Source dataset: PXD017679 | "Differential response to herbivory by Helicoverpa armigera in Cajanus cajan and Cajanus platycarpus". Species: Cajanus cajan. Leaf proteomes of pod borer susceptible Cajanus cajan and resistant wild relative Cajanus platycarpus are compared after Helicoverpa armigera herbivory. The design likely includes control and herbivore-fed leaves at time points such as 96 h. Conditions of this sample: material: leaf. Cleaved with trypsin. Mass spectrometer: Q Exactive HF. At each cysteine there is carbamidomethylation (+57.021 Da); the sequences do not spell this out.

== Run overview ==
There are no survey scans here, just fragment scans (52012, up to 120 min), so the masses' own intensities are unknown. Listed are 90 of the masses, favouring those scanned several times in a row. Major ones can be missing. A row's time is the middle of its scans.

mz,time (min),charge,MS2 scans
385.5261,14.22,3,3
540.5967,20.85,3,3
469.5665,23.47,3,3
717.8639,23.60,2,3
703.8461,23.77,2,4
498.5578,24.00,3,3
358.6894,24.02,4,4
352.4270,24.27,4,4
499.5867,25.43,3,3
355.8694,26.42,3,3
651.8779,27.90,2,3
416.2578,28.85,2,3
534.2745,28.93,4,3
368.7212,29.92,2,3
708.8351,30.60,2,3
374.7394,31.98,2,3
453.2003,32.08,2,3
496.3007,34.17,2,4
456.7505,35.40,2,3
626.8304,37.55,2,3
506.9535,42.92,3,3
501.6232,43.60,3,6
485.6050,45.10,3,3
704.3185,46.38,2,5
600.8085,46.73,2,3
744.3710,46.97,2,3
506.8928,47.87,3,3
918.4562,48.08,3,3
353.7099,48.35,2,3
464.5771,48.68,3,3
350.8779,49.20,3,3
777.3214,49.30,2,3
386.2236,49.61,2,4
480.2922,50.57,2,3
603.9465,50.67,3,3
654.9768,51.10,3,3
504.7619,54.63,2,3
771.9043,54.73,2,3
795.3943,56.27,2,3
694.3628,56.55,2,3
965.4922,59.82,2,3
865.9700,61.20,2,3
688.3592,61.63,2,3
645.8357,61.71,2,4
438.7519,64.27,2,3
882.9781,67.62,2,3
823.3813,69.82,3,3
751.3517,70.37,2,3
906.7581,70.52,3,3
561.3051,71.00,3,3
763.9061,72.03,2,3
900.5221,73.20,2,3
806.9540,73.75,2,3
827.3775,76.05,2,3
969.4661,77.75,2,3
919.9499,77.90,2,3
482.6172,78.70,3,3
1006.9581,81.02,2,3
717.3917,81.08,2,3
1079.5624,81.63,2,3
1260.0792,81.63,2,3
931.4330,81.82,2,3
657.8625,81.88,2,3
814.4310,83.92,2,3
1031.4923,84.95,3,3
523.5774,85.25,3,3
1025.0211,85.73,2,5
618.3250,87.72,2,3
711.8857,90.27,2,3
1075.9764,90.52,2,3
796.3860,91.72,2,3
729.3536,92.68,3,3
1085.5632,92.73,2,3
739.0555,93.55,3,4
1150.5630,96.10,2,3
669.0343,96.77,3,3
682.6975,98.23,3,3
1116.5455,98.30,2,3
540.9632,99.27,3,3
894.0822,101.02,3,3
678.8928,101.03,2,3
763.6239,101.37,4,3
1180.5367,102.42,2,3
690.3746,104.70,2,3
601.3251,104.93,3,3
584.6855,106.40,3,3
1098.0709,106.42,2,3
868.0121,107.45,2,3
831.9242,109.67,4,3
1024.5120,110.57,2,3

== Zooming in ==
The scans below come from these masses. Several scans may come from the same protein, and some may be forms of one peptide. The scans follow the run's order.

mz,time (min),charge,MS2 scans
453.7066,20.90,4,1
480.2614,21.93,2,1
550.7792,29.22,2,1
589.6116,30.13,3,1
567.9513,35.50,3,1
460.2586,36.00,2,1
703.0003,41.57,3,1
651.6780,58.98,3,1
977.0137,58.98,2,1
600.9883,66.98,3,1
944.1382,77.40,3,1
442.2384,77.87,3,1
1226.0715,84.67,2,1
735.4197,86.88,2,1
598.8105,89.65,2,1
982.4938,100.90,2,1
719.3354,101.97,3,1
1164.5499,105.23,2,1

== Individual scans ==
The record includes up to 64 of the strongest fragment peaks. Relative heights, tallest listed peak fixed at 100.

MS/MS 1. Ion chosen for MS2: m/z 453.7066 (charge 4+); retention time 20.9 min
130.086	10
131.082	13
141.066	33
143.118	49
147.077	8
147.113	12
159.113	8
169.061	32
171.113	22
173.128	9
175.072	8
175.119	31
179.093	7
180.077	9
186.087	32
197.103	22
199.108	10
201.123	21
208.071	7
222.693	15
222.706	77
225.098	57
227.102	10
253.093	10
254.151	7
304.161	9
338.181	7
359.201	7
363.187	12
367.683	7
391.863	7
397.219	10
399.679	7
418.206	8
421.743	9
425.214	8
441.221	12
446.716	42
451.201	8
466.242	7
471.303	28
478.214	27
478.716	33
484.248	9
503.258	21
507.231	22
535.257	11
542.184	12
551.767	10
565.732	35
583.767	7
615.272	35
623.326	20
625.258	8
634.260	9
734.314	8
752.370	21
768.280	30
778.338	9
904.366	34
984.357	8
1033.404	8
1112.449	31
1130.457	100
Peptide: VASSLSHPESSDHDSEK (confident, 99%)
What each peak is:
  130.086 y1-NH3
  143.118 a2
  147.113 y1
  171.113 b2
  338.181 LSH internal
  363.187 y3
  425.214 SLSH internal
  478.214 y4
  565.732 y10^2
  615.272 y5
  625.258 y11-H2O^2
  634.260 y11^2
  734.314 y13^2
  904.366 y8
  1033.404 y9
  1112.449 y10-H2O
  1130.457 y10

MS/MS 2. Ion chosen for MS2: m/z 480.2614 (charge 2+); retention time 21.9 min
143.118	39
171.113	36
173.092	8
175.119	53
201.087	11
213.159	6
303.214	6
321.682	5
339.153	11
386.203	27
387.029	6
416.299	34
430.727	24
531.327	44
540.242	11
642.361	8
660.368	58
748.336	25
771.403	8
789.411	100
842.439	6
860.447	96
Peptide: VAEEDLKR (confident, 99%)
What each peak is:
  143.118 a2
  171.113 b2
  173.092 AE-CO internal
  175.119 y1
  201.087 AE internal
  303.214 y2
  321.682 y5-H2O^2
  386.203 y6-H2O^2
  416.299 y3
  430.727 y7^2
  531.327 y4
  642.361 y5-H2O
  660.368 y5
  771.403 y6-H2O
  789.411 y6
  842.439 y7-H2O
  860.447 y7

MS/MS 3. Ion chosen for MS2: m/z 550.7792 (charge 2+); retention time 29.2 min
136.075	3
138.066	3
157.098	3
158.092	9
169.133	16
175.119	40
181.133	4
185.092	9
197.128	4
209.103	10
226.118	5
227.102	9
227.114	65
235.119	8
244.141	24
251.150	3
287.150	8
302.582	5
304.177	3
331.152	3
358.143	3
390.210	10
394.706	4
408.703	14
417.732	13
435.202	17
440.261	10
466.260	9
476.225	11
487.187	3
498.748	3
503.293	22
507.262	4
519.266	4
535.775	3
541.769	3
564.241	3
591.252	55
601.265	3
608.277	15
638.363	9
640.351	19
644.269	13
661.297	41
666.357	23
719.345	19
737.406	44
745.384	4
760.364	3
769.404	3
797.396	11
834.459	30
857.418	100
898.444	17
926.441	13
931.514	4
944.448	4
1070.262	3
Peptide: SRPVPEMER (confident, 99%)
What each peak is:
  158.092 y1-NH3
  169.133 PV-CO internal
  175.119 y1
  197.128 PV internal
  227.102 PE internal
  227.114 b2-NH3
  244.141 b2
  331.152 y5^2
  358.143 PEM internal
  435.202 y3
  440.261 b4
  487.187 PEME internal
  498.748 y8-NH3^2
  507.262 y8^2
  541.769 p-H2O^2
  564.241 y4
  638.363 a6
  644.269 y5-NH3
  661.297 y5
  666.357 b6
  760.364 y6
  769.404 a7
  797.396 b7
  857.418 y7
  898.444 a8
  926.441 b8
Probably mixed in: FRGDDKPPPHLGASR, charge 3, m/z 550.62; its peaks: b2 304.177, y4 390.210, b4 476.225, y5 503.293, b5 591.252, y6 640.351, b6 719.345, y7 737.406, y8 834.459, y9 931.514

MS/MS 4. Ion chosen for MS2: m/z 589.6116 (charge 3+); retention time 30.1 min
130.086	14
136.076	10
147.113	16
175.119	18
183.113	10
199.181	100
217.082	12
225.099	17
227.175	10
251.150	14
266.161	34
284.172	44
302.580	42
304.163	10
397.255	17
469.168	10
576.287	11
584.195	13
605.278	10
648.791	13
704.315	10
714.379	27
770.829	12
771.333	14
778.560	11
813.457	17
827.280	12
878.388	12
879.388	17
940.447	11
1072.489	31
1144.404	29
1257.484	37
Peptide: IIDESHDQDTTDLHK (confident, 99%)
What each peak is:
  130.086 y1-NH3
  147.113 y1
  199.181 a2
  217.082 ES internal
  225.099 SH internal
  227.175 b2
  251.150 LH internal
  266.161 y2-H2O
  284.172 y2
  397.255 y3
  469.168 DESH internal
  605.278 y10^2
  648.791 y11^2
  704.315 y12-H2O^2
  714.379 y6
  770.829 y13^2
  771.333 y13^2 isotope
  1072.489 y9

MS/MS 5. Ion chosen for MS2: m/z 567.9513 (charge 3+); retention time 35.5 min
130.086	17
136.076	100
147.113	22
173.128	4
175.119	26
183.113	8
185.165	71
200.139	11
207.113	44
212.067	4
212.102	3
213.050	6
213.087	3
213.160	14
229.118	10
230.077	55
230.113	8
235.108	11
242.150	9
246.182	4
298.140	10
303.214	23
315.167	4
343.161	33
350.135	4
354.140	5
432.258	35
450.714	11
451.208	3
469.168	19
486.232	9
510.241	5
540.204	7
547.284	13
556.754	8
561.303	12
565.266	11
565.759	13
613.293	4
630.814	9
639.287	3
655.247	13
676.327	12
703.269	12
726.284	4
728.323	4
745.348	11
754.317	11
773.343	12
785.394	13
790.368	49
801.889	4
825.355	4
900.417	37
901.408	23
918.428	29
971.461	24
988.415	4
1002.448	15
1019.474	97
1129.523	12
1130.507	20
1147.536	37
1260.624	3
Peptide: VLDNLQTQNEDEKR (confident, 99%)
What each peak is:
  175.119 y1
  185.165 a2
  212.102 QT-H2O internal
  213.160 b2
  229.118 LD internal
  230.077 DN internal
  230.113 QT internal
  242.150 LQ internal
  303.214 y2
  343.161 LDN internal
  432.258 y3
  450.714 y7-H2O^2
  451.208 y7-NH3^2
  510.241 y8^2
  547.284 y4
  565.266 y9-H2O^2
  565.759 y9-NH3^2
  630.814 y10^2
  676.327 y5
  745.348 y12^2
  773.343 y6-NH3
  790.368 y6
  801.889 y13^2
  900.417 y7-H2O
  901.408 y7-NH3
  918.428 y7
  1002.448 y8-NH3
  1019.474 y8
  1129.523 y9-H2O
  1130.507 y9-NH3
  1147.536 y9
  1260.624 y10
Probably mixed in: YADSHEWVK, charge 2, m/z 567.76; its peaks: y1 147.113, b2 235.108, y2 246.182, b3 350.135, y4 561.303, b6 703.269, y6 785.394, y8 971.461, b8 988.415

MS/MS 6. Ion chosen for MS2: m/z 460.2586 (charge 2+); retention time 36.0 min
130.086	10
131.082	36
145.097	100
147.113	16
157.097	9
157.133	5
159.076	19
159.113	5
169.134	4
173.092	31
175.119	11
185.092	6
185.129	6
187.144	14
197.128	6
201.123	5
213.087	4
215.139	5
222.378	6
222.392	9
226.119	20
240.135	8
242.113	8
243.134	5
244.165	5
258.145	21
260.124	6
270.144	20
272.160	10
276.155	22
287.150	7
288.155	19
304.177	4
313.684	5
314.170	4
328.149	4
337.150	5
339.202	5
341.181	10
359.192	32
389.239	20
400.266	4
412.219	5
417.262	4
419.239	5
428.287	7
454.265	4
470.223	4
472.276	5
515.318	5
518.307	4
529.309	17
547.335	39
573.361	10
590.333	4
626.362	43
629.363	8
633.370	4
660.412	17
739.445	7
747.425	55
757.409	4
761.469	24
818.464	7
Peptide: TASSLAIEK (confident, 99%)
What each peak is:
  130.086 y1-NH3
  131.082 AS-CO internal
  145.097 a2
  147.113 y1
  157.133 LA-CO internal
  159.076 AS internal
  173.092 b2
  185.129 LA internal
  201.123 SL internal
  215.139 IE-CO internal
  242.113 b3-H2O
  243.134 IE internal
  258.145 y2-H2O
  260.124 b3
  270.144 SSL-H2O internal
  272.160 SLA internal
  276.155 y2
  288.155 SSL internal
  314.170 AIE internal
  359.192 ASSL internal
  389.239 y3
  573.361 y5
  747.425 y7
  818.464 y8

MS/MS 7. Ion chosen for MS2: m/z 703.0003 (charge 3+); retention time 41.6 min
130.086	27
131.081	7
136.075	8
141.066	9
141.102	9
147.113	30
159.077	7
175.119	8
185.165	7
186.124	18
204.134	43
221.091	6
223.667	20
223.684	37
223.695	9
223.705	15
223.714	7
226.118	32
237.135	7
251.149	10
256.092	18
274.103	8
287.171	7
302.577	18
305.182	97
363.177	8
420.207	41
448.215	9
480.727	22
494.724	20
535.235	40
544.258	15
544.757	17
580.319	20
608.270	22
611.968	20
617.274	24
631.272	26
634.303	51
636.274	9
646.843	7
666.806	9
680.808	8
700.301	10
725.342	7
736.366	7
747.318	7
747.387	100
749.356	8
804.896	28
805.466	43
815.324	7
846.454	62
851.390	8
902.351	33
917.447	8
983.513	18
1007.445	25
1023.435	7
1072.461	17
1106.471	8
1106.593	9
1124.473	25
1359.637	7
Peptide: ASDPQHLCNTHVIVDDTGK (confident, 99%)
What each peak is:
  130.086 y1-NH3
  131.081 a2
  141.066 b2-H2O
  147.113 y1
  159.077 b2
  186.124 y2-H2O
  204.134 y2
  226.118 PQ internal
  237.135 HV internal
  251.149 HL internal
  256.092 b3-H2O
  274.103 b3
  287.171 y3-H2O
  305.182 y3
  363.177 PQH internal
  420.207 y4
  535.235 y5
  611.968 y16^3
  617.274 y6-NH3
  631.272 b11^2
  634.303 y6
  636.274 b6
  680.808 b12^2
  736.366 y13^2
  747.387 y7
  749.356 b7
  804.896 y14^2
  846.454 y8
  917.447 y16^2
  983.513 y9
  1023.435 b9
  1106.471 b10-H2O
  1124.473 b10

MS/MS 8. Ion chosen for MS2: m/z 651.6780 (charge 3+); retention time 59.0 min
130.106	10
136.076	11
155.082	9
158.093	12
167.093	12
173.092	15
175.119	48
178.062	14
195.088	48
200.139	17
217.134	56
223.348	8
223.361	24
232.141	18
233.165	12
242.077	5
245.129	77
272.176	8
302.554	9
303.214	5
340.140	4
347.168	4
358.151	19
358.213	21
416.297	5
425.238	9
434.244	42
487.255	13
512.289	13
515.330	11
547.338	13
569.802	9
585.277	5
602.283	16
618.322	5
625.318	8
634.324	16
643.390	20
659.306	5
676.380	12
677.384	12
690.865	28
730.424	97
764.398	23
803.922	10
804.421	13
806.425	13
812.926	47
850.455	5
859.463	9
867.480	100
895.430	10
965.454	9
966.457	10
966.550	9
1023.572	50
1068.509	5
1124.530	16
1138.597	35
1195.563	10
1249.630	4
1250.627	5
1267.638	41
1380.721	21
Peptide: EAKPFIEDGVHSQNLIR (confident, 99%)
What each peak is:
  158.093 y1-NH3
  173.092 a2
  175.119 y1
  200.139 AK internal
  217.134 PF-CO internal
  245.129 PF internal
  358.213 PFI internal
  425.238 y7-H2O^2
  434.244 y7^2
  487.255 PFIE internal
  512.289 y9^2
  515.330 y4
  569.802 y10^2
  602.283 PFIED internal
  625.318 y11-H2O^2
  634.324 y11^2
  643.390 y5
  659.306 PFIEDG internal
  690.865 y12^2
  730.424 y6
  764.398 y13^2
  803.922 y14-H2O^2
  804.421 y14-H2O^2 isotope
  812.926 y14^2
  850.455 y7-NH3
  867.480 y7
  966.550 y8
  1023.572 y9
  1138.597 y10
  1249.630 y11-H2O
  1250.627 y11-H2O isotope
  1267.638 y11
  1380.721 y12

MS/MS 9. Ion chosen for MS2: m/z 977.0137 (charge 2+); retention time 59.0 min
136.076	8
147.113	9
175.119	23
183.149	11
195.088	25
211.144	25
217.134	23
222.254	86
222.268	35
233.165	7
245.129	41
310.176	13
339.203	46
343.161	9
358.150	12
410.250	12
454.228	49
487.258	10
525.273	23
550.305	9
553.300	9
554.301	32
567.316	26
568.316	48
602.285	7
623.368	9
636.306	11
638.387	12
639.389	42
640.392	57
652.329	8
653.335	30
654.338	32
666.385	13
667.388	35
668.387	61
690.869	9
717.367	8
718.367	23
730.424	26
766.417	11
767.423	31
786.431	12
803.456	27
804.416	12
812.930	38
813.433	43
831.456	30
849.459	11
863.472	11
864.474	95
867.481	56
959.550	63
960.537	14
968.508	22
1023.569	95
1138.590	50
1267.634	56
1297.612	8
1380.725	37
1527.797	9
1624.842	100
The same neutral mass as scan 8, at another charge and at about the same time. The peaks in common include that scan's y6, y7, y9, y10, y11, y12, y12^2 and y14^2.
Peptide: EAKPFIEDGVHSQNLIR (confident, 99%)
What each peak is:
  175.119 y1
  487.258 PFIE internal
  602.285 PFIED internal
  668.387 b6-H2O
  690.869 y12^2
  730.424 y6
  804.416 y14-NH3^2
  812.930 y14^2
  813.433 y14^2 isotope
  849.459 y7-H2O
  867.481 y7
  968.508 p-NH3^2
  1023.569 y9
  1138.590 y10
  1267.634 y11
  1380.725 y12
  1527.797 y13
  1624.842 y14

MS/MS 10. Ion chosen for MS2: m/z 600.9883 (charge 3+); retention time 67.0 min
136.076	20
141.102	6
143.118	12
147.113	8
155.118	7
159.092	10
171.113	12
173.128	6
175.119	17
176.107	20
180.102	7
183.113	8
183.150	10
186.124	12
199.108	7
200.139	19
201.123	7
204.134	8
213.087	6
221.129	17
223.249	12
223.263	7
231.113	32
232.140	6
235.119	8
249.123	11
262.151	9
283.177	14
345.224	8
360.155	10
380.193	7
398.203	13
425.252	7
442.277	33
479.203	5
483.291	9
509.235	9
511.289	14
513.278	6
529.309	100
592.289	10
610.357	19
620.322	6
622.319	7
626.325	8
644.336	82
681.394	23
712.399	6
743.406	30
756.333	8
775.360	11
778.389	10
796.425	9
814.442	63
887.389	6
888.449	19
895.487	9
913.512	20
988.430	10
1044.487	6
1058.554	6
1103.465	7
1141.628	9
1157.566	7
Peptide: FTEPGKDIVAVDSPIGR (confident, 99%)
What each peak is:
  143.118 VA-CO internal
  171.113 VA internal
  175.119 y1
  186.124 GK internal
  221.129 a2
  231.113 b2-H2O
  232.140 y2
  249.123 b2
  283.177 PGK internal
  345.224 y3
  360.155 b3-H2O
  398.203 PGKD internal
  425.252 y4-NH3
  442.277 y4
  511.289 PGKDI internal
  529.309 y5
  610.357 PGKDIV internal
  626.325 y6-H2O
  644.336 y6
  712.399 y14^2
  743.406 y7
  775.360 b7
  796.425 y8-H2O
  814.442 y8
  888.449 b8
  913.512 y9
  1058.554 b10
  1141.628 y11

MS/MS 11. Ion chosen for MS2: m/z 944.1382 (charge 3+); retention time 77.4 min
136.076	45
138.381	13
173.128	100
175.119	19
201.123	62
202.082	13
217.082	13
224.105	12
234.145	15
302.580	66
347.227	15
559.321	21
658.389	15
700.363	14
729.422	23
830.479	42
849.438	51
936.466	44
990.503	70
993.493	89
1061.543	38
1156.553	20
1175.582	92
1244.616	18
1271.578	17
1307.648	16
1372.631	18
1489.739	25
Peptide: EGTDTSQGKPQLVSNINACTAVADVVR (probable, 90%)
What each peak is:
  175.119 y1
  559.321 y5
  658.389 y6
  729.422 y7
  830.479 y8
  990.503 y9
  1061.543 y10
  1175.582 y11
  1489.739 y14

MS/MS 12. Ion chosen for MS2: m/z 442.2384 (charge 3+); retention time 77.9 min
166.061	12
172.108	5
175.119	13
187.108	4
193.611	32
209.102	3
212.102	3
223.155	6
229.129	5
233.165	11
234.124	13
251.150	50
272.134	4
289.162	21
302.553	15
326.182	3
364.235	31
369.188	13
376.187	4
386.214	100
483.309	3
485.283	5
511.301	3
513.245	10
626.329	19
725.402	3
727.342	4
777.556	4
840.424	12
Peptide: IHLFDVDVPGGR (confident, 99%)
What each peak is:
  175.119 y1
  193.611 y4^2
  212.102 PGG internal
  223.155 a2
  251.150 b2
  272.134 y3-NH3
  289.162 y3
  364.235 b3
  369.188 y4-NH3
  376.187 LFD internal
  386.214 y4
  483.309 a4
  485.283 y5
  511.301 b4
  513.245 HLFD internal
  626.329 b5
  725.402 b6
  840.424 b7

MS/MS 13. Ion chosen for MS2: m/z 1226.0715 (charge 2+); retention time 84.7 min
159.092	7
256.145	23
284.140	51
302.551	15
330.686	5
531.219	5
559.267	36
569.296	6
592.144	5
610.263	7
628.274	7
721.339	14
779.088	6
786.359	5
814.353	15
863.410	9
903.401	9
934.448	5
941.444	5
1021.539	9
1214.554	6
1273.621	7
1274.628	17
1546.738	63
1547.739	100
Peptide: not identified

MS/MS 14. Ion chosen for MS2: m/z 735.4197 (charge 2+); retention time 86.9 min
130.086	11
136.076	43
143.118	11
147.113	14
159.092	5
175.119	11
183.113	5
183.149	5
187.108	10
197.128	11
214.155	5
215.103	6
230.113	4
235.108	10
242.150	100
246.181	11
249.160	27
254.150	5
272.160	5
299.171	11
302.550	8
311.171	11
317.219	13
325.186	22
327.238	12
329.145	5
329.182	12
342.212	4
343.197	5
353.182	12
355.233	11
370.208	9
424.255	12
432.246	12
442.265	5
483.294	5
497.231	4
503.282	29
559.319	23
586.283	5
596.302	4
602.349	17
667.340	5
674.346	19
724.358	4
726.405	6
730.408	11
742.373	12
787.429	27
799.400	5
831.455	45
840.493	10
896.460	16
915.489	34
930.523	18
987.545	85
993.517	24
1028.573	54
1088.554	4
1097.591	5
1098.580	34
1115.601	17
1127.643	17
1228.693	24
Peptide: AGILQGVTQVADAVK (confident, 99%)
What each peak is:
  130.086 y1-NH3
  147.113 y1
  214.155 a3
  230.113 TQ internal
  242.150 b3
  246.181 y2
  299.171 LQG internal
  311.171 VTQ-H2O internal
  317.219 y3
  327.238 a4
  329.182 VTQ internal
  355.233 b4
  432.246 y4
  483.294 b5
  503.282 y5
  602.349 y6
  726.405 p-H2O^2
  730.408 y7
  831.455 y8
  930.523 y9
  987.545 y10
  1097.591 y11-H2O
  1098.580 y11-NH3
  1115.601 y11
  1228.693 y12

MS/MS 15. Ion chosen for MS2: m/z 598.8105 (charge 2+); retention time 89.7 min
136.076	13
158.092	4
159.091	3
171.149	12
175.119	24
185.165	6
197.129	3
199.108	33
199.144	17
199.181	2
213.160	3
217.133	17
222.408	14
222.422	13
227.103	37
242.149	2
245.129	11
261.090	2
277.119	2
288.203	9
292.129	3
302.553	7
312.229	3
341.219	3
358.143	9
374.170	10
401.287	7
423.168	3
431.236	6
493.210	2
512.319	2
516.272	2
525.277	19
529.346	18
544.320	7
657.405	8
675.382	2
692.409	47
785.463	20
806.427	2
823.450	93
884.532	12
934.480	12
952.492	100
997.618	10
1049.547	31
Peptide: FPEMYQLLR (confident, 99%)
What each peak is:
  136.076 Y immonium
  158.092 y1-NH3
  175.119 y1
  199.108 PE-CO internal
  217.133 a2
  227.103 PE internal
  242.149 QL internal
  245.129 b2
  261.090 EM internal
  288.203 y2
  292.129 YQ internal
  358.143 PEM internal
  374.170 b3
  401.287 y3
  423.168 MYQ internal
  512.319 y4-NH3
  516.272 y8-H2O^2
  525.277 y8^2
  529.346 y4
  675.382 y5-NH3
  692.409 y5
  806.427 y6-NH3
  823.450 y6
  934.480 y7-H2O
  952.492 y7
  1049.547 y8

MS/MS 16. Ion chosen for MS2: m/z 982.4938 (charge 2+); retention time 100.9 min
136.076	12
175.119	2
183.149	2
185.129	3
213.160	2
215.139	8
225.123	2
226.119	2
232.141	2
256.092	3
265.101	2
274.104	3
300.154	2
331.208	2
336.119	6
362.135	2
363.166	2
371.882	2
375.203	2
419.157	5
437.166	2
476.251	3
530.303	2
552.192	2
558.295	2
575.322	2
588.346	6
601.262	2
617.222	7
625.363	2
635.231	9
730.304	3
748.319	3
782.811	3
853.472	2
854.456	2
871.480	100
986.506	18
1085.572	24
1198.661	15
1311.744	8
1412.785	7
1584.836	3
Peptide: ESYGDTLIVDPWGTVVGR (confident, 99%)
What each peak is:
  136.076 Y immonium
  175.119 y1
  213.160 IV internal
  215.139 TL internal
  232.141 y2
  256.092 GDT-H2O internal
  274.104 GDT internal
  331.208 y3
  336.119 YGD internal
  362.135 b3-H2O
  419.157 b4-H2O
  437.166 b4
  552.192 b5
  588.346 y6
  635.231 b6-H2O
  748.319 b7-H2O
  853.472 y8-H2O
  854.456 y8-NH3
  871.480 y8
  986.506 y9
  1085.572 y10
  1198.661 y11
  1311.744 y12
  1412.785 y13
  1584.836 y15

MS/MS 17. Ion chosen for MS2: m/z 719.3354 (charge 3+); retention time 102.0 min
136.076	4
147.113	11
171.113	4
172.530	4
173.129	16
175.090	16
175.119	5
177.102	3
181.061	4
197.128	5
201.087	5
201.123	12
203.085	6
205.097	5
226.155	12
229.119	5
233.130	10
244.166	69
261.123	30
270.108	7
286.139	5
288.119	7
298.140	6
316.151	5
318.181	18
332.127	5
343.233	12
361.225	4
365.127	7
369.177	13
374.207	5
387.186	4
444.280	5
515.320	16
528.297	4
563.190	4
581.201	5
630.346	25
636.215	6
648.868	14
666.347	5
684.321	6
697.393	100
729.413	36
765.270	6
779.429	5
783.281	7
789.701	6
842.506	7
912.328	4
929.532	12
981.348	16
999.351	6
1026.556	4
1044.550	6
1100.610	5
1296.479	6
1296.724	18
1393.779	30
Peptide: not identified

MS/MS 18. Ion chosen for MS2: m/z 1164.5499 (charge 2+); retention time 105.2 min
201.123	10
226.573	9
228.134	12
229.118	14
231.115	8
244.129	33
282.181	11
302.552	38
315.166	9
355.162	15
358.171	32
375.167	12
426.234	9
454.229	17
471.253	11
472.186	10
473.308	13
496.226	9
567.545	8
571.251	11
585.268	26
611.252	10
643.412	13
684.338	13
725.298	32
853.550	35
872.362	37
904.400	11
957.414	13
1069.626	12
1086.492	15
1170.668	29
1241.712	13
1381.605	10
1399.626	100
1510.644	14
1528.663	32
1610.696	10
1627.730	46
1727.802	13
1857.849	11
Peptide: LNSGVMVVEPSETLFNDMMSK (confident, 98%)
What each peak is:
  228.134 b2
  231.115 VM internal
  244.129 SGV internal
  315.166 b3
  355.162 b4-NH3
  358.171 NSGV internal
  375.167 SGVM internal
  454.229 b5-NH3
  471.253 b5
  496.226 y4
  585.268 b6-NH3
  611.252 y5
  684.338 b7-NH3
  725.298 y6
  872.362 y7
  1086.492 y9
  1381.605 y12-H2O
  1399.626 y12
  1510.644 y13-H2O
  1528.663 y13
  1610.696 y14-NH3
  1627.730 y14
  1857.849 y16
Probably mixed in: DILDTDGSSALATSEPLAVLVNK, charge 2, m/z 1165.11; its peaks: b2 229.118, y4 473.308, y6 643.412, y8 853.550, y10 1069.626, y11 1170.668, y12 1241.712

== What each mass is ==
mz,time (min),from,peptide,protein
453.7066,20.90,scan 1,VASSLSHPESSDHDSEK,Hexosyltransferase (A0A151RJX1)
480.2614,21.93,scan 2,VAEEDLKR,T-complex protein 1 subunit eta (A0A151U1K0)
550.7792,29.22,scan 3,SRPVPEMER,Hexosyltransferase (A0A151RJX1)
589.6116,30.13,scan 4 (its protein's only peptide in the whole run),IIDESHDQDTTDLHK,Thiamine pyrophosphokinase (A0A151S8A8) (rests on one peptide)
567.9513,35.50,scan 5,VLDNLQTQNEDEKR,"Chaperonin CPN60-like 2, mitochondrial (A0A151SHS9)"
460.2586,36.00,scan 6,TASSLAIEK,T-complex protein 1 subunit eta (A0A151U1K0)
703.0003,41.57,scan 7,ASDPQHLCNTHVIVDDTGK,Nitrilase isogeny 1 (A0A151RWZ5)
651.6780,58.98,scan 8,EAKPFIEDGVHSQNLIR,T-complex protein 1 subunit eta (A0A151U1K0)
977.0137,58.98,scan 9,EAKPFIEDGVHSQNLIR,T-complex protein 1 subunit eta (A0A151U1K0)
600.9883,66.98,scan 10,FTEPGKDIVAVDSPIGR,Nitrilase isogeny 1 (A0A151RWZ5)
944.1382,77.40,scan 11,EGTDTSQGKPQLVSNINACTAVADVVR,T-complex protein 1 subunit eta (A0A151U1K0)
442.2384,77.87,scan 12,IHLFDVDVPGGR,Nitrilase isogeny 1 (A0A151RWZ5)
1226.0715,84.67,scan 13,no label,-
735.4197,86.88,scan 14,AGILQGVTQVADAVK,"Chaperonin CPN60-like 2, mitochondrial (A0A151SHS9)"
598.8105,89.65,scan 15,FPEMYQLLR,Nitrilase isogeny 1 (A0A151RWZ5)
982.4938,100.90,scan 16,ESYGDTLIVDPWGTVVGR,Nitrilase isogeny 1 (A0A151RWZ5)
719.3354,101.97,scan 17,no label,-
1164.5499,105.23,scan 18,LNSGVMVVEPSETLFNDMMSK,Hexosyltransferase (A0A151RJX1)

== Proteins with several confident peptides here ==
- Scans 1, 3 and 18: 3 peptides of Hexosyltransferase (KK1_035849, A0A151RJX1). These scans cover residues 157-177, 216-224 and 447-463 of its 551 residues.
- Scans 2, 6, 8, 9 and 11: 4 peptides of T-complex protein 1 subunit eta (KK1_005783, A0A151U1K0). These scans cover residues 9-35, 105-121, 125-133 and 312-319 of its 555 residues.
- Scans 5 and 14: 2 peptides of Chaperonin CPN60-like 2, mitochondrial (KK1_000512, A0A151SHS9). These scans cover residues 40-54 and 461-474 of its 580 residues.
- Scans 7, 10, 12, 15 and 16: 5 peptides of Nitrilase isogeny 1 (KK1_031305, A0A151RWZ5). These scans cover residues 113-131, 139-150, 157-173, 184-192 and 244-261 of its 304 residues.